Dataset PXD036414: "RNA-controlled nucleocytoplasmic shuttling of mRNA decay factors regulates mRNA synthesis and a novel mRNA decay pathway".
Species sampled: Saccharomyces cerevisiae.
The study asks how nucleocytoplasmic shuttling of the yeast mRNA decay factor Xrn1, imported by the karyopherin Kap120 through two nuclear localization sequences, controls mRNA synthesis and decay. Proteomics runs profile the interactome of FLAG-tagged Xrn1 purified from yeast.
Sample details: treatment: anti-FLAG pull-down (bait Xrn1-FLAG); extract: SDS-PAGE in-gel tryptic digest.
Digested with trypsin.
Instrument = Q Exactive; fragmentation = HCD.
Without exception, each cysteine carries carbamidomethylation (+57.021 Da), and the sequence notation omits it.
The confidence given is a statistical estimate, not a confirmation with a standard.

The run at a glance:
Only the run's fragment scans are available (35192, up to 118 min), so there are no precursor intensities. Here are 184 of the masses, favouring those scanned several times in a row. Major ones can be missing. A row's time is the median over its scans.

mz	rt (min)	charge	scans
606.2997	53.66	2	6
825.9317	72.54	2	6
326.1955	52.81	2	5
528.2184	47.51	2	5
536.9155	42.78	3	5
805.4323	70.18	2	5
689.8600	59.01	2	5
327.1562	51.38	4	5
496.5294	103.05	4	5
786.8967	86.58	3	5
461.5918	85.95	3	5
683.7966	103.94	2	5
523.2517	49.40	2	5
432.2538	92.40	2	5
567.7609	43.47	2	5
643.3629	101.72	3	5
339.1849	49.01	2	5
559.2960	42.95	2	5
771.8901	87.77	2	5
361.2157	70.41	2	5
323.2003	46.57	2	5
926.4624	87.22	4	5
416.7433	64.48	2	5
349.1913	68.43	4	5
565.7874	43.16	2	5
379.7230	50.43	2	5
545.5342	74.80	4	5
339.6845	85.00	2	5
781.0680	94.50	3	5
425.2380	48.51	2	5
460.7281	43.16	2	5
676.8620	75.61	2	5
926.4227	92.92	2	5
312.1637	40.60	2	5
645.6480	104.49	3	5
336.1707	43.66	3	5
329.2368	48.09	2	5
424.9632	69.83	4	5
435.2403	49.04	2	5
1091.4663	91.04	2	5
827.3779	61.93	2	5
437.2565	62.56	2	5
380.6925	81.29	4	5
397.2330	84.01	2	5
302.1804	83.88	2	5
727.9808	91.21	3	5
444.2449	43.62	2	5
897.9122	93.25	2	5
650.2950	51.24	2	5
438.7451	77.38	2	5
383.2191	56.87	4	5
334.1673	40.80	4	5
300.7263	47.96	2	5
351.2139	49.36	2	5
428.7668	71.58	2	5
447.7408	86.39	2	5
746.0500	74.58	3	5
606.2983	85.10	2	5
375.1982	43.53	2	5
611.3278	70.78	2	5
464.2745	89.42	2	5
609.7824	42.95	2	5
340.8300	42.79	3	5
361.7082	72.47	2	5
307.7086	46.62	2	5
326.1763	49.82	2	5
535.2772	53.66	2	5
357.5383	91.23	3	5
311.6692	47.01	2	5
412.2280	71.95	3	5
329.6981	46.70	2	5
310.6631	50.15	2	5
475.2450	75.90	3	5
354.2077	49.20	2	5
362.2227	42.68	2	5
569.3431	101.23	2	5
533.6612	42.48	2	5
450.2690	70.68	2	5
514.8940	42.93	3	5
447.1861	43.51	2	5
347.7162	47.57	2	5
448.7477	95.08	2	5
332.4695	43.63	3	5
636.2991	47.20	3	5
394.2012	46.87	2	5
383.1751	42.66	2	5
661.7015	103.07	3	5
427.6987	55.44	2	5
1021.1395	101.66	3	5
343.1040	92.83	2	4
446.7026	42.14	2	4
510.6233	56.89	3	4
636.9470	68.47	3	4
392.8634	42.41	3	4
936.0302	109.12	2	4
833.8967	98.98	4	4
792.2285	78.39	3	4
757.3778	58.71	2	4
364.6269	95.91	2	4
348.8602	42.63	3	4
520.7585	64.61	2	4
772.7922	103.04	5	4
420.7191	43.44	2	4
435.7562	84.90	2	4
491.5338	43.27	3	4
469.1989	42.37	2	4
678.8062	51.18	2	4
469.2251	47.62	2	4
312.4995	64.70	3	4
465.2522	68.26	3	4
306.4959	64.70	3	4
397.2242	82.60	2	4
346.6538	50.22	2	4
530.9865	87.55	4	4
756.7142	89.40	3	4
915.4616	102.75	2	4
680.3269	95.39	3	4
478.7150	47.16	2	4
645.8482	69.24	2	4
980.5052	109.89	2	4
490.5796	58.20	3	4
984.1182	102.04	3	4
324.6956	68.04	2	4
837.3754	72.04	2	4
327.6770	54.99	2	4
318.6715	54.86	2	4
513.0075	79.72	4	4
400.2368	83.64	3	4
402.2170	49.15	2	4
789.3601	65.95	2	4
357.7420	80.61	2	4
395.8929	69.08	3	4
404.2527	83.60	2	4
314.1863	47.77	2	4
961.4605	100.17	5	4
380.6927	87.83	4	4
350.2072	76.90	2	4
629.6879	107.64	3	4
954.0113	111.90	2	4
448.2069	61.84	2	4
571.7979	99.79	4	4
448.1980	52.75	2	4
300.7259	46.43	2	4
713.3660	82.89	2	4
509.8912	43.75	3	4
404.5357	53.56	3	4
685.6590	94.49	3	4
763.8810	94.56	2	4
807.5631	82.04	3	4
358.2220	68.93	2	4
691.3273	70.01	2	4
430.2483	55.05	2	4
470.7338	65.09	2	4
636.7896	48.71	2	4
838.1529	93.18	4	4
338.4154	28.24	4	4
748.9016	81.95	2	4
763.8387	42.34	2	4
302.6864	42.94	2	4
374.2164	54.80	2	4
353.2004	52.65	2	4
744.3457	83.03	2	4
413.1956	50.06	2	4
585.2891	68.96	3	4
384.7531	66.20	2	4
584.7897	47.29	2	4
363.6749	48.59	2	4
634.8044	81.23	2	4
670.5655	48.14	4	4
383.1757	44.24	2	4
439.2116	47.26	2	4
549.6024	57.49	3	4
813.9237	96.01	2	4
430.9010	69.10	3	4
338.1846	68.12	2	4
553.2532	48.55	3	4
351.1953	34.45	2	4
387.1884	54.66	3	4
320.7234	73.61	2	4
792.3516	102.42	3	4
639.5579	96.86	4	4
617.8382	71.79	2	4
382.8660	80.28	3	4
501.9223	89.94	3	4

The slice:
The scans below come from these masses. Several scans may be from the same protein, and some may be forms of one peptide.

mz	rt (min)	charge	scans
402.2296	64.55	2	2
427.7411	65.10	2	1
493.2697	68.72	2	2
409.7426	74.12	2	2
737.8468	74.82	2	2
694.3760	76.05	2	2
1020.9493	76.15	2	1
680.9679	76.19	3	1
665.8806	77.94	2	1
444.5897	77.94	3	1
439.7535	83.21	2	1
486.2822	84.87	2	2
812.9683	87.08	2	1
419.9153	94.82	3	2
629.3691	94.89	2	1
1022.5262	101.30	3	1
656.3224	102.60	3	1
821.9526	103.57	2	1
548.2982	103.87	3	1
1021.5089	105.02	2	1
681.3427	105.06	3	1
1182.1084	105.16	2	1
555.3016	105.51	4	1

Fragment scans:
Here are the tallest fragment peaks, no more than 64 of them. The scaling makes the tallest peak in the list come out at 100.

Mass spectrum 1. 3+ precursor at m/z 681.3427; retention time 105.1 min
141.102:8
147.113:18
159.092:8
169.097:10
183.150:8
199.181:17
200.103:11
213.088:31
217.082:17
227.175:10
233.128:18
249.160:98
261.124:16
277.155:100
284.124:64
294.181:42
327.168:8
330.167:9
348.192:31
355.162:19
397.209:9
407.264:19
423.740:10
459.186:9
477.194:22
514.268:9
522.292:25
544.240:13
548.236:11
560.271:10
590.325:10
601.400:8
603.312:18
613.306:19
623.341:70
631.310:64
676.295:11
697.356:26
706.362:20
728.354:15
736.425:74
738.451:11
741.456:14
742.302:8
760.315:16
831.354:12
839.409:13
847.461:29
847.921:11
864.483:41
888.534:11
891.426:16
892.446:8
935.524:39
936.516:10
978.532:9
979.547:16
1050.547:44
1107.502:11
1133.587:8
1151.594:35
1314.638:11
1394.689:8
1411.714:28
Peak annotations:
147.11  y1
294.18  y2
407.26  y3
522.29  y4
623.34  y5
736.43  y6
864.48  y7
935.52  y8
1050.55  y9
1151.59  y10
1411.71  y12
706.36  y12^2
847.92  y15^2
277.16  b2
348.19  b3
560.27  b5
631.31  b6
728.35  b7
891.43  b8
1107.50  b10
847.46  y7-NH3
423.74  y7-H2O^2
1133.59  y10-H2O
1394.69  y12-NH3
697.36  y12-H2O^2
839.41  y15-NH3^2
249.16  a2
603.31  a6
141.10  int AP-CO
169.10  int AP
200.10  int AQ
213.09  int PD
217.08  int TD
233.13  int PY-CO
261.12  int PY
284.12  int APD
330.17  int LTD
355.16  int APDA
544.24  int PDAPY
548.24  int PYTDA
676.30  int PYTDAQ
Top hit: LYAPDAPYTDAQLTDIFK
ID confidence: very high, 99%

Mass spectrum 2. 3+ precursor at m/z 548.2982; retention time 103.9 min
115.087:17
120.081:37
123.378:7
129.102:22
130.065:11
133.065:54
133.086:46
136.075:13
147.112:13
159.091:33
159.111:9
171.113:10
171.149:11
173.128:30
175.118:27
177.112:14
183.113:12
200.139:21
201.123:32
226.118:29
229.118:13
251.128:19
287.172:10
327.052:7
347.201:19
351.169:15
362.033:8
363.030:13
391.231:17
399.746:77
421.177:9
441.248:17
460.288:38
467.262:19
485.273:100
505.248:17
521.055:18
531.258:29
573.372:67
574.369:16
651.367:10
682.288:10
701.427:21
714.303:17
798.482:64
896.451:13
Peak annotations:
175.12  y1
347.20  y3
460.29  y4
573.37  y5
701.43  y6
798.48  y7
399.75  y7^2
229.12  b2
391.23  y7-NH3^2
714.30  b6-H2O
201.12  a2
159.09  Imm-W
Top hit: VEWTESIPQIIATR
ID confidence: very high, 99%

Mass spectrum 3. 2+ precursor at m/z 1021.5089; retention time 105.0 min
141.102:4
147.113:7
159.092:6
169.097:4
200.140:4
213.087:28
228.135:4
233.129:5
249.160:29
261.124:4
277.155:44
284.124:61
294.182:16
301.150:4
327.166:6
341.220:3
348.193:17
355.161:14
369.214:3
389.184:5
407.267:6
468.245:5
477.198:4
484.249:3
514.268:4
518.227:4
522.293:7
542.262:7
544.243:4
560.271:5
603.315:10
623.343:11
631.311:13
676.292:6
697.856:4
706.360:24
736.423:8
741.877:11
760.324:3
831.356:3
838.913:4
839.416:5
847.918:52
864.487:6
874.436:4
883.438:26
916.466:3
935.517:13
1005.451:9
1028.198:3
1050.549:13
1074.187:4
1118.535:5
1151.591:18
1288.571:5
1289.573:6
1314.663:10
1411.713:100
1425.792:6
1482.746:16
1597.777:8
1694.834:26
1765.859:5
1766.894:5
The same neutral mass as scan 1, at another charge and at about the same time. Shared peaks include scan 1's y6, y7, y8, y9, y10, y12, y12^2 and y15^2.
Peak annotations:
147.11  y1
294.18  y2
407.27  y3
522.29  y4
623.34  y5
736.42  y6
864.49  y7
935.52  y8
1050.55  y9
1151.59  y10
1314.66  y11
1411.71  y12
706.36  y12^2
1482.75  y13
741.88  y13^2
1597.78  y14
1694.83  y15
847.92  y15^2
1765.86  y16
883.44  y16^2
277.16  b2
348.19  b3
560.27  b5
631.31  b6
838.91  y15-H2O^2
874.44  y16-H2O^2
542.26  b5-H2O
1289.57  b12-NH3
249.16  a2
603.32  a6
141.10  int AP-CO
169.10  int AP
213.09  int PD
233.13  int PY-CO
261.12  int PY
284.12  int APD
355.16  int APDA
477.20  int PYTD
544.24  int PDAPY
676.29  int PYTDAQ
839.42  y15-H2O^2 M+1
Top hit: LYAPDAPYTDAQLTDIFK
ID confidence: very high, 99%

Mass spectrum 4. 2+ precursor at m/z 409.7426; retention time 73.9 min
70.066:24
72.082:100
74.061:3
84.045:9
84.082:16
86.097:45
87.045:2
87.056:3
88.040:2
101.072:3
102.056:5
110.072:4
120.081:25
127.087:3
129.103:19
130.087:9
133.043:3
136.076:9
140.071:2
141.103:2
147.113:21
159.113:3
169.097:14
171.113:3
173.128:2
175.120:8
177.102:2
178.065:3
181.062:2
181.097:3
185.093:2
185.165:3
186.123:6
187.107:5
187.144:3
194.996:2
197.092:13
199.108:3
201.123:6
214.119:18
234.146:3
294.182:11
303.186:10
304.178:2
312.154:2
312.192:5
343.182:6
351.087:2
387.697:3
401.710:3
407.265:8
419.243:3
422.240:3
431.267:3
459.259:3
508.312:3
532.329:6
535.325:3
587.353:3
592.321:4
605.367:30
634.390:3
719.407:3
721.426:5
Peak annotations:
147.11  y1
294.18  y2
407.27  y3
508.31  y4
605.37  y5
303.19  y5^2
719.41  y6
214.12  b2
129.10  y1-H2O
130.09  y1-NH3
587.35  y5-H2O
197.09  b2-NH3
186.12  a2
171.11  int PT-CO
181.10  int PT-H2O
199.11  int PT
312.19  int PTL
459.26  int PTLF
70.07  Imm-P
72.08  Imm-V
74.06  Imm-T
84.08  Imm-K-NH3
86.10  Imm-L/I
87.06  Imm-N
120.08  Imm-F
Top hit: VNPTLFK
ID confidence: very high, 99%

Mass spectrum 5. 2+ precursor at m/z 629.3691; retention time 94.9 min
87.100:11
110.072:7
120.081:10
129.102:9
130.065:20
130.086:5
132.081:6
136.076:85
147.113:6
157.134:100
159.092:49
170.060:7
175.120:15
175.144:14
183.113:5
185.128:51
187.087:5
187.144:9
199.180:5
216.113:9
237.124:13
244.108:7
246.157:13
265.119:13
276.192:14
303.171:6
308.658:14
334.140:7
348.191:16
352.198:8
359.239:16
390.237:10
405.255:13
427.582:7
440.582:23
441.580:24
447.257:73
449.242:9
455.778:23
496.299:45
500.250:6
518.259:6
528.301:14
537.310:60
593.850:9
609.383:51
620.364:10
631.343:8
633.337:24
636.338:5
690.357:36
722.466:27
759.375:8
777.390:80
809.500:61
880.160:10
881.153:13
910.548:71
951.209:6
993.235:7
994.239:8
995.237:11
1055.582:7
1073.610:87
Peak annotations:
175.12  y1
246.16  y2
359.24  y3
496.30  y4
609.38  y5
722.47  y6
809.50  y7
405.26  y7^2
910.55  y8
455.78  y8^2
1073.61  y9
537.31  y9^2
593.85  y10^2
185.13  b2
348.19  b3
449.24  b4
528.30  y9-H2O^2
518.26  b5-H2O
631.34  b6-H2O
157.13  a2
620.36  precursor-H2O^2
237.12  int YT-CO
265.12  int YT
110.07  Imm-H
136.08  Imm-Y
Top hit: AIYTSLLHLAR
ID confidence: very high, 99%

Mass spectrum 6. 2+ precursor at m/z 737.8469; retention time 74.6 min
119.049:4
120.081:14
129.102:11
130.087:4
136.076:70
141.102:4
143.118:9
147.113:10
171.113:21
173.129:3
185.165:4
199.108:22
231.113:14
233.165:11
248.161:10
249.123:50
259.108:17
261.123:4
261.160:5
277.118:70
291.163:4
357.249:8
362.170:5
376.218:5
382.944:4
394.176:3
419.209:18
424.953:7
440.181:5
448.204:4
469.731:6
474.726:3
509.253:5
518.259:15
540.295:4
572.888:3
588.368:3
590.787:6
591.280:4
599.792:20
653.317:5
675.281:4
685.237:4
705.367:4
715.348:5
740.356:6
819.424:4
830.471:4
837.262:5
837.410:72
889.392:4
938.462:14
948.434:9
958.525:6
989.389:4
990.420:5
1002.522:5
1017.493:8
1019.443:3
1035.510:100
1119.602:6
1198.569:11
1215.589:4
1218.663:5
Peak annotations:
147.11  y1
248.16  y2
376.22  y3
740.36  y6
837.41  y7
419.21  y7^2
938.46  y8
469.73  y8^2
1035.51  y9
518.26  y9^2
1198.57  y10
599.79  y10^2
277.12  b2
440.18  b3
129.10  y1-H2O
130.09  y1-NH3
362.17  y6-NH3^2
1017.49  y9-H2O
509.25  y9-H2O^2
590.79  y10-H2O^2
591.28  y10-NH3^2
259.11  b2-H2O
249.12  a2
171.11  int PT-CO
199.11  int PT
261.12  int YP
120.08  Imm-F
136.08  Imm-Y
Top hit: EFYPTPSNYQTK
ID confidence: very high, 99%

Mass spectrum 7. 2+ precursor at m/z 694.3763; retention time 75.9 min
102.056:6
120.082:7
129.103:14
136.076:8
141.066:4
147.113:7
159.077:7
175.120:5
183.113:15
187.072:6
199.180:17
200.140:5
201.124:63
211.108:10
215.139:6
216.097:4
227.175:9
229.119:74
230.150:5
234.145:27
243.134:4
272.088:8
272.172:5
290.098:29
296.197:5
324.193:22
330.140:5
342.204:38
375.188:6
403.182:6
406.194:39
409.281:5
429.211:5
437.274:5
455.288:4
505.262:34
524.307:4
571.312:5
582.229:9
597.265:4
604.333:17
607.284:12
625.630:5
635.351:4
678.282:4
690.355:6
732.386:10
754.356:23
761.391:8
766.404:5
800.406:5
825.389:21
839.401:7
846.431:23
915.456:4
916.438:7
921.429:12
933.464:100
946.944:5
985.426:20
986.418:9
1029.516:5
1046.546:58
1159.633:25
Peak annotations:
147.11  y1
234.15  y2
406.19  y4
505.26  y5
604.33  y6
732.39  y7
846.43  y8
933.46  y9
1046.55  y10
1159.63  y11
229.12  b2
342.20  b3
455.29  b4
129.10  y1-H2O
915.46  y9-H2O
916.44  y9-NH3
1029.52  y10-NH3
571.31  y11-H2O^2
211.11  b2-H2O
324.19  b3-H2O
437.27  b4-H2O
524.31  b5-H2O
766.40  b7-H2O
102.06  a1
201.12  a2
199.18  int LL-CO
227.18  int LL
330.14  int SNQ
429.21  int SNQV
Top hit: EVLLSNQVVGDSK
ID confidence: very high, 99%

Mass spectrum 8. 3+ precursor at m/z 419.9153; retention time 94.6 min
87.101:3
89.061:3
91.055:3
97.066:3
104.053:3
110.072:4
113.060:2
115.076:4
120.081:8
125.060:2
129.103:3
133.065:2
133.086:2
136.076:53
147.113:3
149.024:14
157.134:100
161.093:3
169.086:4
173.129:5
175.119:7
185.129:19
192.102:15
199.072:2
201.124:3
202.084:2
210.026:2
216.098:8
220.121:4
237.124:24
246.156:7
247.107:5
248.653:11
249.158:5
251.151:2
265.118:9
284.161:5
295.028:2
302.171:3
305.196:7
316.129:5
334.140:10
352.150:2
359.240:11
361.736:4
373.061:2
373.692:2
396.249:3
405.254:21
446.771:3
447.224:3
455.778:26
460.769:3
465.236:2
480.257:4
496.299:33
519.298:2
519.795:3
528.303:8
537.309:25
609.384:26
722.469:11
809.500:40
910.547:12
The same neutral mass as scan 5, in a different charge state and at about the same time. Shared peaks include that scan's y4, y5, y6, y7, y7^2, y8, y8^2 and y9^2.
Peak annotations:
175.12  y1
246.16  y2
359.24  y3
496.30  y4
248.65  y4^2
609.38  y5
305.20  y5^2
722.47  y6
361.74  y6^2
809.50  y7
405.25  y7^2
910.55  y8
455.78  y8^2
537.31  y9^2
185.13  b2
396.25  y7-H2O^2
446.77  y8-H2O^2
528.30  y9-H2O^2
157.13  a2
173.13  int SL-CO
201.12  int SL
237.12  int YT-CO
247.11  int YT-H2O
251.15  int LH
265.12  int YT
284.16  int TSL-H2O
302.17  int TSL
334.14  int YTS-H2O
352.15  int YTS
465.24  int IYTS
110.07  Imm-H
136.08  Imm-Y
Top hit: AIYTSLLHLAR
ID confidence: very high, 99%

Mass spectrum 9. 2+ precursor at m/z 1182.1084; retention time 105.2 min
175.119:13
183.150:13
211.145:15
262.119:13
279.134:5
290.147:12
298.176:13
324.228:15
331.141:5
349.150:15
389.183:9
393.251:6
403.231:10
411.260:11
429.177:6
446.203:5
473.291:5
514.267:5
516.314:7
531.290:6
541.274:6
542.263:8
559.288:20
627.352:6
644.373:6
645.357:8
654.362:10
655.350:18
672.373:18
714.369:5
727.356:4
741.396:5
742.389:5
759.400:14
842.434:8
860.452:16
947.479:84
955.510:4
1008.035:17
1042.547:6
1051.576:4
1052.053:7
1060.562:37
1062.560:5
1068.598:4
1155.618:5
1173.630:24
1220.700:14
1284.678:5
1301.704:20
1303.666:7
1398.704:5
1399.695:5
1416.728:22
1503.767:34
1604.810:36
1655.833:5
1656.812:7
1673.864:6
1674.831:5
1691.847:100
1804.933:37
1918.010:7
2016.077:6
Peak annotations:
175.12  y1
290.15  y2
403.23  y3
516.31  y4
645.36  y5
1060.56  y9
1173.63  y10
1301.70  y11
1691.85  y15
1804.93  y16
1918.01  y17
1008.04  y18^2
262.12  b2
349.15  b3
446.20  b4
559.29  b5
672.37  b6
759.40  b7
860.45  b8
947.48  b9
1303.67  b12
1416.73  b13
1503.77  b14
1604.81  b15
627.35  y5-H2O
1042.55  y9-H2O
1155.62  y10-H2O
1284.68  y11-NH3
1674.83  y15-NH3
331.14  b3-H2O
429.18  b4-NH3
541.27  b5-H2O
542.26  b5-NH3
654.36  b6-H2O
655.35  b6-NH3
741.40  b7-H2O
842.43  b8-H2O
1399.70  b13-NH3
531.29  a5
644.37  a6
183.15  int PI-CO
211.15  int PI
298.18  int SPI
324.23  int PII
411.26  int SPII
Top hit: FNSPIISTSDQLISTNELLDR
ID confidence: very high, 98%

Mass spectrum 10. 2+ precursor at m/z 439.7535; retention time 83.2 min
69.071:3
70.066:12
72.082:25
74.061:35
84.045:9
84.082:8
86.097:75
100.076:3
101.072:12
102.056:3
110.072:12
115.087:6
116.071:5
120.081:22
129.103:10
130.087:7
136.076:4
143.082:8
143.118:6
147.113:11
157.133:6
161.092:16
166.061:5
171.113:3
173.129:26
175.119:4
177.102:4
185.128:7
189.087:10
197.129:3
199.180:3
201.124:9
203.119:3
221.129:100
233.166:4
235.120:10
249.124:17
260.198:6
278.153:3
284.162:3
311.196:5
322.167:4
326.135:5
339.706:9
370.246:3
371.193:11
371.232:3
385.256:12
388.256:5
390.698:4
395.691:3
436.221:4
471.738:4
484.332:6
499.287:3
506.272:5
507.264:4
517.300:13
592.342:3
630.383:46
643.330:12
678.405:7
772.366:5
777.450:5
Peak annotations:
147.11  y1
260.20  y2
388.26  y3
517.30  y4
630.38  y5
777.45  y6
249.12  b2
129.10  y1-H2O
130.09  y1-NH3
370.25  y3-H2O
371.23  y3-NH3
499.29  y4-H2O
74.06  a1
221.13  a2
371.19  int LEQ
84.05  Imm-E-H2O
84.08  Imm-K-NH3
86.10  Imm-L/I
101.07  Imm-Q
102.06  Imm-E
120.08  Imm-F
Top hit: TFLEQLK
ID confidence: very high, 99%

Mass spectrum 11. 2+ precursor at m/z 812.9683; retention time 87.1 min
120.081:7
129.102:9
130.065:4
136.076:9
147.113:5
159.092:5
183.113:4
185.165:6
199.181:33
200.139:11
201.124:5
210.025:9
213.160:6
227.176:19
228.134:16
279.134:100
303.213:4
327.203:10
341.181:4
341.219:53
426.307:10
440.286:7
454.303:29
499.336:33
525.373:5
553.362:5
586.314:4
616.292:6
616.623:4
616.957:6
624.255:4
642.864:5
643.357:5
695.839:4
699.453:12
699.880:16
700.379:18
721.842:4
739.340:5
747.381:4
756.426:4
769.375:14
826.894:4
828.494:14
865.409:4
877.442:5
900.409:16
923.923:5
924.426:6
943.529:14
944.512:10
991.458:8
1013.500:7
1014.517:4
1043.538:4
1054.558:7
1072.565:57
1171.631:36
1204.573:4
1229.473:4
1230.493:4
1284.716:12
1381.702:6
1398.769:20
Peak annotations:
147.11  y1
303.21  y2
499.34  y4
699.45  y6
828.49  y7
943.53  y8
1072.57  y9
1171.63  y10
586.31  y10^2
1284.72  y11
642.86  y11^2
1398.77  y12
699.88  y12^2
756.43  y13^2
227.18  b2
341.22  b3
454.30  b4
129.10  y1-H2O
1054.56  y9-H2O
199.18  a2
426.31  a4
183.11  int SL-H2O
185.17  int LV-CO
200.14  int IN-CO
201.12  int SL
213.16  int LV
228.13  int IN
327.20  int NLV
440.29  int INLV
700.38  y12^2 M+1
Top hit: LINLVEDESLPVRK
ID confidence: very high, 99%

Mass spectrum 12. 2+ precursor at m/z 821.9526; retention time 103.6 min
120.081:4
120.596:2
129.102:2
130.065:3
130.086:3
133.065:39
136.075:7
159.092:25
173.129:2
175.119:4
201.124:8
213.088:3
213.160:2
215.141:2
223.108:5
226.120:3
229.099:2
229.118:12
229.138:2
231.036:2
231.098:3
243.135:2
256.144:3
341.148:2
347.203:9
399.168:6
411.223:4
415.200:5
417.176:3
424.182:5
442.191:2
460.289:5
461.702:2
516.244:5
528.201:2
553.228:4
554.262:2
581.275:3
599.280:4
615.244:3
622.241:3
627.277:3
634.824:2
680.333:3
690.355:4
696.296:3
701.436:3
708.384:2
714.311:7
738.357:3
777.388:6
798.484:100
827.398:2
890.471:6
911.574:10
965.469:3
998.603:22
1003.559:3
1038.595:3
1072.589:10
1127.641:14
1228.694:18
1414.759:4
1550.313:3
The same neutral mass as scan 2, at another charge and at about the same time. Recurring here: that scan's b2, y1, y3, y4, y6 and y7.
Peak annotations:
175.12  y1
347.20  y3
460.29  y4
701.44  y6
798.48  y7
911.57  y8
998.60  y9
1127.64  y10
1228.69  y11
1414.76  y12
229.12  b2
415.20  b3
516.24  b4
627.28  b5-H2O
714.31  b6-H2O
827.40  b7-H2O
201.12  a2
213.09  int TE-H2O
226.12  int PQ
231.10  int TE
399.17  int EWT-H2O
417.18  int EWT
159.09  Imm-W
Top hit: VEWTESIPQIIATR
ID confidence: high, 90%

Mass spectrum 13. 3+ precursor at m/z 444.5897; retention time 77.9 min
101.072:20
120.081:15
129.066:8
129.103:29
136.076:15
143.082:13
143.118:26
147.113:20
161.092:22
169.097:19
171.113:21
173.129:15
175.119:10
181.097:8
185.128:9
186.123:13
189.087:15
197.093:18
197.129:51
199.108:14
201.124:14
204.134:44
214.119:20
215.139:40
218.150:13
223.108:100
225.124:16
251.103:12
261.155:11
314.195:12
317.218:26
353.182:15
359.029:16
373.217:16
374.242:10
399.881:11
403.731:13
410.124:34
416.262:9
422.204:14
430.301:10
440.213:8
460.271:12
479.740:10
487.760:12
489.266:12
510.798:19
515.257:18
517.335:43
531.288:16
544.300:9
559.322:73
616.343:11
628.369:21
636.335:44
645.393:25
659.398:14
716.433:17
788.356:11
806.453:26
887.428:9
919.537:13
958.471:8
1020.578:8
Peak annotations:
175.12  y1
416.26  y3
531.29  y4
806.45  y6
403.73  y6^2
919.54  y7
460.27  y7^2
1020.58  y8
510.80  y8^2
559.32  y9^2
373.22  y9^3
616.34  y10^2
214.12  b2
197.09  b2-NH3
186.12  a2
101.07  Imm-Q
120.08  Imm-F
Top hit: VNPTLFKDQIR picked at isotope +1
ID confidence: very high, 99%

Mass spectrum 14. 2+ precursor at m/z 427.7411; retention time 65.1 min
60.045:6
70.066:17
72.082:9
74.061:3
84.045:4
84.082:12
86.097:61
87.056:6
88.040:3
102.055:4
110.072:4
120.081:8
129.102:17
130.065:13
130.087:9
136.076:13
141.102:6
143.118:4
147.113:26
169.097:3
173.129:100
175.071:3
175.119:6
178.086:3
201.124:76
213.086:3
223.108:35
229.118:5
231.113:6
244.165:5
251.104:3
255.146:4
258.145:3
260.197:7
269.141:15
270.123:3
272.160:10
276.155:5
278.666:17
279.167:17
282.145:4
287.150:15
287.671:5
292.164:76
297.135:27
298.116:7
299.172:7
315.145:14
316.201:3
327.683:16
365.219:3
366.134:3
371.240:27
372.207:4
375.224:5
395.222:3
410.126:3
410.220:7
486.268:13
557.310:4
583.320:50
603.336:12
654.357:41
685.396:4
Peak annotations:
175.12  y1
371.24  y3
486.27  y4
292.16  y5^2
654.36  y6
327.68  y6^2
201.12  b2
272.16  b3
255.15  y2-NH3
60.05  a1
173.13  a2
244.17  a3
141.10  int AP-CO
169.10  int AP
213.09  int PD
70.07  Imm-P
72.08  Imm-V
86.10  Imm-L/I
88.04  Imm-D
Top hit: SIAPDVPR
ID confidence: very high, 99%

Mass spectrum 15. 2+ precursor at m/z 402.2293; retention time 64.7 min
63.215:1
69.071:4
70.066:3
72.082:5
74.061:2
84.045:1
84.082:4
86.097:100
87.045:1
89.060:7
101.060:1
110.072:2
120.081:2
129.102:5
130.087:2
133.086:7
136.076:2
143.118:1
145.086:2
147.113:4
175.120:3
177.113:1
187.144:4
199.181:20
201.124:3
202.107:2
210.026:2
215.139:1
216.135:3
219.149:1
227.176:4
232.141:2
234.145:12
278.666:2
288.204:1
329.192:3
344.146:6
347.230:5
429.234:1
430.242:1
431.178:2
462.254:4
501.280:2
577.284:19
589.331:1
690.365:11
Peak annotations:
147.11  y1
234.15  y2
347.23  y3
462.25  y4
577.28  y5
690.37  y6
227.18  b2
129.10  y1-H2O
130.09  y1-NH3
216.14  y2-H2O
199.18  a2
201.12  int IS
344.15  int LDD
431.18  int DDIS
84.08  Imm-K-NH3
86.10  Imm-L/I
Top hit: ILDDISK
ID confidence: very high, 99%

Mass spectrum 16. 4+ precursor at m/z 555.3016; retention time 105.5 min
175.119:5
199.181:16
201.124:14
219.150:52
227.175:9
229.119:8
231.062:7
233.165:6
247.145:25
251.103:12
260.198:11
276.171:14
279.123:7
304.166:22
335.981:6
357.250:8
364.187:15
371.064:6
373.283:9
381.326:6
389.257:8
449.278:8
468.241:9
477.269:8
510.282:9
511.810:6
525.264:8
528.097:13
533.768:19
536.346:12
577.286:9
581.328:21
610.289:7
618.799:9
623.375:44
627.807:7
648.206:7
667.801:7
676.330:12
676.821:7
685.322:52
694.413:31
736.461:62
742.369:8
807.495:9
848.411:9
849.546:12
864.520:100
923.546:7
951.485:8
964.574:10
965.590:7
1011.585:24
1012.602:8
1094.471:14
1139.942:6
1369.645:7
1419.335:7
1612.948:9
Peak annotations:
260.20  y2
373.28  y3
536.35  y4
623.38  y5
736.46  y6
849.55  y7
964.57  y8
276.17  b2
510.28  b4
533.77  b9^2
577.29  b10^2
627.81  b11^2
1369.65  b12
685.32  b12^2
525.26  b9-NH3^2
618.80  b11-H2O^2
364.19  int ISY
477.27  int IISY
Top hit: KFPHVLNDDSTDIISYLIK
ID confidence: very high, 99%

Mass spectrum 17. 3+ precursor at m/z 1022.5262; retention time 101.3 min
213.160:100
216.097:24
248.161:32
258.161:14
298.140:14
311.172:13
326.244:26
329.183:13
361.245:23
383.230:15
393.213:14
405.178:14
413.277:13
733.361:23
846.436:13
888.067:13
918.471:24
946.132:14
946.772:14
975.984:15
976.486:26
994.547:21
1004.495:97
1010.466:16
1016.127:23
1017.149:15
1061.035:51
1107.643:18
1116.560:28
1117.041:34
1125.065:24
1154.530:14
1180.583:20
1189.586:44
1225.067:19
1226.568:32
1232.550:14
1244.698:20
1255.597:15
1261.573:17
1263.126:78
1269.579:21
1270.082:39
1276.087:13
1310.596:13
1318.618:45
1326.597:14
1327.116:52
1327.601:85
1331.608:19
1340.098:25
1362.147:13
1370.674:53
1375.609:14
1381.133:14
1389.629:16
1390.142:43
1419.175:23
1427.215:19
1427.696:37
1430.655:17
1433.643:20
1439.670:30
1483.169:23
Peak annotations:
248.16  y2
361.25  y3
1107.64  y9
1244.70  y10
918.47  y15^2
975.98  y16^2
1004.50  y17^2
1061.04  y18^2
1125.07  y19^2
1189.59  y20^2
1263.13  y21^2
1370.67  y23^2
1427.22  y24^2
213.16  b2
326.24  b3
413.28  b4
1116.56  y19-NH3^2
1180.58  y20-H2O^2
1362.15  y23-NH3^2
216.10  int SQ
311.17  int LSQ-H2O
329.18  int LSQ
405.18  int QFE
976.49  y16^2 M+1
Top hit: LVLSQFEQLGDQENGYHIQQTYLITK
ID confidence: very high, 99%

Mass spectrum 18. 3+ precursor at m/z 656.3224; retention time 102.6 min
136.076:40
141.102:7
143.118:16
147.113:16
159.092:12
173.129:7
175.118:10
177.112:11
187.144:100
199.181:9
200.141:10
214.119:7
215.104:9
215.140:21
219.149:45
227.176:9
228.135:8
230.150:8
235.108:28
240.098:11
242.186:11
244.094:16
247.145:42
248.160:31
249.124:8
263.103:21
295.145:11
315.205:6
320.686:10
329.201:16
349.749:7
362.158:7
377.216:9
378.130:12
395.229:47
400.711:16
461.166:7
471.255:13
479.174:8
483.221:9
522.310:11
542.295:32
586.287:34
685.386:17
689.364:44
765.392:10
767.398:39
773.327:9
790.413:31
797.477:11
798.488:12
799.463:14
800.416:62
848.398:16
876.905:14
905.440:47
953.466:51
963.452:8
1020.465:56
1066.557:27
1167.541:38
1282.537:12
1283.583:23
Peak annotations:
147.11  y1
248.16  y2
395.23  y3
542.30  y4
689.36  y5
790.41  y6
905.44  y7
1020.47  y8
1167.54  y9
876.91  y14^2
215.14  b2
685.39  b6
800.42  b7
400.71  b7^2
230.15  y2-H2O
377.22  y3-H2O
187.14  a2
200.14  int QV-CO
215.10  int VD
228.14  int QV
235.11  int DF-CO
242.19  int LK
244.09  int DQ
249.12  int TF
263.10  int DF
295.15  int FF
378.13  int DFD
471.26  int KDQV
479.17  int FDDT
Top hit: TLKDQVDFDDTFFFTK
ID confidence: very high, 99%

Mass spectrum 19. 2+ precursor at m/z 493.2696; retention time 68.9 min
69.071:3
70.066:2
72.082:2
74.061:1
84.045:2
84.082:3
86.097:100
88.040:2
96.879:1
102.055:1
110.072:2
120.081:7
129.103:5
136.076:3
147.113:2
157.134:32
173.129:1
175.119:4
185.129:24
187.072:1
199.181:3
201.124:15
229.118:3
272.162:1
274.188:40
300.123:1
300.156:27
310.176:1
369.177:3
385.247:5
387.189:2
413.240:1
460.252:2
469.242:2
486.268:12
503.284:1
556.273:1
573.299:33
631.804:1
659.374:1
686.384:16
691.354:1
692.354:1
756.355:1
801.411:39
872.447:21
Peak annotations:
175.12  y1
274.19  y2
486.27  y4
573.30  y5
686.38  y6
801.41  y7
872.45  y8
185.13  b2
300.16  b3
413.24  b4
469.24  y4-NH3
556.27  y5-NH3
157.13  a2
272.16  a3
385.25  a4
173.13  int IS-CO
187.07  int AD
201.12  int IS
229.12  int DI
387.19  int ADIS
70.07  Imm-P
72.08  Imm-V
86.10  Imm-L/I
88.04  Imm-D
Top hit: IADISPDVR
ID confidence: very high, 99%

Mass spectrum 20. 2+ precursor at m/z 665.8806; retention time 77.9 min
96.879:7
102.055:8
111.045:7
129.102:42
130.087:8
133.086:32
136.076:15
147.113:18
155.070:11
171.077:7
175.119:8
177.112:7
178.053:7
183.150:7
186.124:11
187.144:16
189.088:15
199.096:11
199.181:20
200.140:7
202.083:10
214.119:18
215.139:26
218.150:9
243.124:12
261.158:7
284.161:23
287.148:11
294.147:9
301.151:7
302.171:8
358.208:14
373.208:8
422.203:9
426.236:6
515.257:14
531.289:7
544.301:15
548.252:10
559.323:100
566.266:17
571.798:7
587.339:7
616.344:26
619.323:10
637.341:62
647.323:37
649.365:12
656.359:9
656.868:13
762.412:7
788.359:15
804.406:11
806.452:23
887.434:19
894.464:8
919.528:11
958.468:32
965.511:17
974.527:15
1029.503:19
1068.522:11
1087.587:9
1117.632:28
Against scan 4, the neutral mass is about 512.28 Da heavier. Recurring here: scan 4's b2. Moved by the same mass, divided by the ion's charge: that scan's y2 to 806.45 (y6 here), y5 to 1117.63 (y9 here), y5^2 to 559.32 (y9^2 here).
Peak annotations:
175.12  y1
531.29  y4
806.45  y6
1117.63  y9
559.32  y9^2
616.34  y10^2
214.12  b2
294.15  b3-NH3
186.12  a2
656.87  precursor-H2O^2
426.24  int NPTL
Top hit: VNPTLFKDQIR
ID confidence: very high, 99%
Likely interfering peptide: TSIAAVEDHIM[Oxidation]K, 2+, precursor 665.84. Ions: y1 147.11, b2 189.09, b3 302.17, b4 373.21, y6 788.36, y7 887.43, y8 958.47, y9 1029.50

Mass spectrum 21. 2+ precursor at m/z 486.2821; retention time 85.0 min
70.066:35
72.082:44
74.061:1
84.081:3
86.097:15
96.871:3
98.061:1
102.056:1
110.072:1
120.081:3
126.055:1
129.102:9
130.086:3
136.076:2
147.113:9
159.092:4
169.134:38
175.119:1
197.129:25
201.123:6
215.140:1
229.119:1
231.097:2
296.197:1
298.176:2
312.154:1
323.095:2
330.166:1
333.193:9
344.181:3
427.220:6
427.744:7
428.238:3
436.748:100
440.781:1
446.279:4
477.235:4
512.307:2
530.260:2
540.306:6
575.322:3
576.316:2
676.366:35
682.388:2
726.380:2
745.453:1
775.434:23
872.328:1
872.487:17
Peak annotations:
147.11  y1
333.19  y2
446.28  y3
575.32  y4
676.37  y5
775.43  y6
872.49  y7
436.75  y7^2
197.13  b2
296.20  b3
129.10  y1-H2O
130.09  y1-NH3
427.74  y7-H2O^2
428.24  y7-NH3^2
169.13  a2
201.12  int VT
231.10  int TE
298.18  int PVT
312.15  int VTE-H2O
330.17  int VTE
344.18  int TEI
427.22  int PVTE
530.26  int TEIW
540.31  int PVTEI
726.38  int PVTEIW
70.07  Imm-P
72.08  Imm-V
74.06  Imm-T
84.08  Imm-K-NH3
86.10  Imm-L/I
102.06  Imm-E
159.09  Imm-W
Top hit: VPVTEIWK
ID confidence: very high, 99%

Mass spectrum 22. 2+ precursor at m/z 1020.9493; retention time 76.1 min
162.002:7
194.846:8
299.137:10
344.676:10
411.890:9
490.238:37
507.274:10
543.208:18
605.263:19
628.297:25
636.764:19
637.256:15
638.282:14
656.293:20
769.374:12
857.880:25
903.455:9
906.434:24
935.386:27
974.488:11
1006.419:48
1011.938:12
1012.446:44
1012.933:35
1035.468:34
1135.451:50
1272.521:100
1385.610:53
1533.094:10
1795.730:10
Peak annotations:
490.24  y4
605.26  y5
935.39  y8
1006.42  y9
1135.45  y10
1272.52  y11
636.76  y11^2
1385.61  y12
857.88  y15^2
543.21  b4
656.29  b5
769.37  b6
906.43  b7
1035.47  b8
638.28  b5-H2O
299.14  a2
628.30  a5
1011.94  precursor-H2O^2
1012.45  precursor-NH3^2
Top hit: YYSEIIHEATNDDNNSR
ID confidence: very high, 99%

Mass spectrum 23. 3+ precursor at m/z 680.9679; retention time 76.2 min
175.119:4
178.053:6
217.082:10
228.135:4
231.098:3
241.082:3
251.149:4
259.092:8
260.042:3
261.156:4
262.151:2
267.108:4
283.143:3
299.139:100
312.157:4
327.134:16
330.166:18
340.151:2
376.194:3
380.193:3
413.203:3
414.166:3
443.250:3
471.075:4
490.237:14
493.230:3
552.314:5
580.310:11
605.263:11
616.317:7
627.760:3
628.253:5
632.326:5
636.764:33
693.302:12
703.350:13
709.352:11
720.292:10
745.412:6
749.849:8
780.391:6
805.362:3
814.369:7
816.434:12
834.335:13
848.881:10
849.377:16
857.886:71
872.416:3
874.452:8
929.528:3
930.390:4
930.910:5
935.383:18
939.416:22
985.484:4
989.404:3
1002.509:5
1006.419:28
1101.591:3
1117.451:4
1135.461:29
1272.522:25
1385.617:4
Same neutral mass as scan 22, in a different charge state and at about the same time. The peaks in common include scan 22's y5, y8, y9, y10, y11, y11^2, y12 and y15^2.
Peak annotations:
175.12  y1
262.15  y2
376.19  y3
490.24  y4
605.26  y5
720.29  y6
834.34  y7
935.38  y8
1006.42  y9
1135.46  y10
1272.52  y11
636.76  y11^2
1385.62  y12
693.30  y12^2
749.85  y13^2
814.37  y14^2
857.89  y15^2
939.42  y16^2
327.13  b2
414.17  b3
1117.45  y10-H2O
627.76  y11-H2O^2
628.25  y11-NH3^2
805.36  y14-H2O^2
848.88  y15-H2O^2
849.38  y15-NH3^2
930.91  y16-NH3^2
299.14  a2
217.08  int SE
251.15  int IH
267.11  int HE
312.16  int SEI-H2O
330.17  int SEI
380.19  int IHE
443.25  int SEII
493.23  int YSEI
Top hit: YYSEIIHEATNDDNNSR
ID confidence: very high, 99%

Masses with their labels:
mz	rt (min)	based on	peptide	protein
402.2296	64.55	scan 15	ILDDISK	PDS5
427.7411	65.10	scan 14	SIAPDVPR	PDS5
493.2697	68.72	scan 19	IADISPDVR	PDS5
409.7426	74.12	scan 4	VNPTLFK	PDS5
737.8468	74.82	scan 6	EFYPTPSNYQTK	PDS5
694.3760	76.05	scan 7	EVLLSNQVVGDSK	PDS5
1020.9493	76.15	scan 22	YYSEIIHEATNDDNNSR	PDS5
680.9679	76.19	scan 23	YYSEIIHEATNDDNNSR	PDS5
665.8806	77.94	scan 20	VNPTLFKDQIR	PDS5
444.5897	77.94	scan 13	VNPTLFKDQIR picked at isotope +1	PDS5
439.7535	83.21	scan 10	TFLEQLK	PDS5
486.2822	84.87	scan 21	VPVTEIWK	PDS5
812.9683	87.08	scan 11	LINLVEDESLPVRK	PDS5
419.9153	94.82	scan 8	AIYTSLLHLAR	PDS5
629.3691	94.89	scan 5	AIYTSLLHLAR	PDS5
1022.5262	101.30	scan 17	LVLSQFEQLGDQENGYHIQQTYLITK	PDS5
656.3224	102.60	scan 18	TLKDQVDFDDTFFFTK	PDS5
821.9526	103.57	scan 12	VEWTESIPQIIATR	PDS5
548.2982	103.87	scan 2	VEWTESIPQIIATR	PDS5
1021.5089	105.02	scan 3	LYAPDAPYTDAQLTDIFK	PDS5
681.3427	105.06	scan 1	LYAPDAPYTDAQLTDIFK	PDS5
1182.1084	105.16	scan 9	FNSPIISTSDQLISTNELLDR	PDS5
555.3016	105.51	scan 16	KFPHVLNDDSTDIISYLIK	PDS5

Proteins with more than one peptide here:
- Scans 1, 2, 3, 4, 5, 6, 7, 8, 9, 10, 11, 12, 13, 14, 15, 16, 17, 18, 19, 20, 21, 22 and 23: 18 peptides of Sister chromatid cohesion protein PDS5 (PDS5, Q04264). These scans cover residues 11-31, 86-129, 238-254, 330-352, 385-392, 398-408, 671-688, 723-738, 799-830, 865-872, 904-915 and 945-965 of its 1277 residues.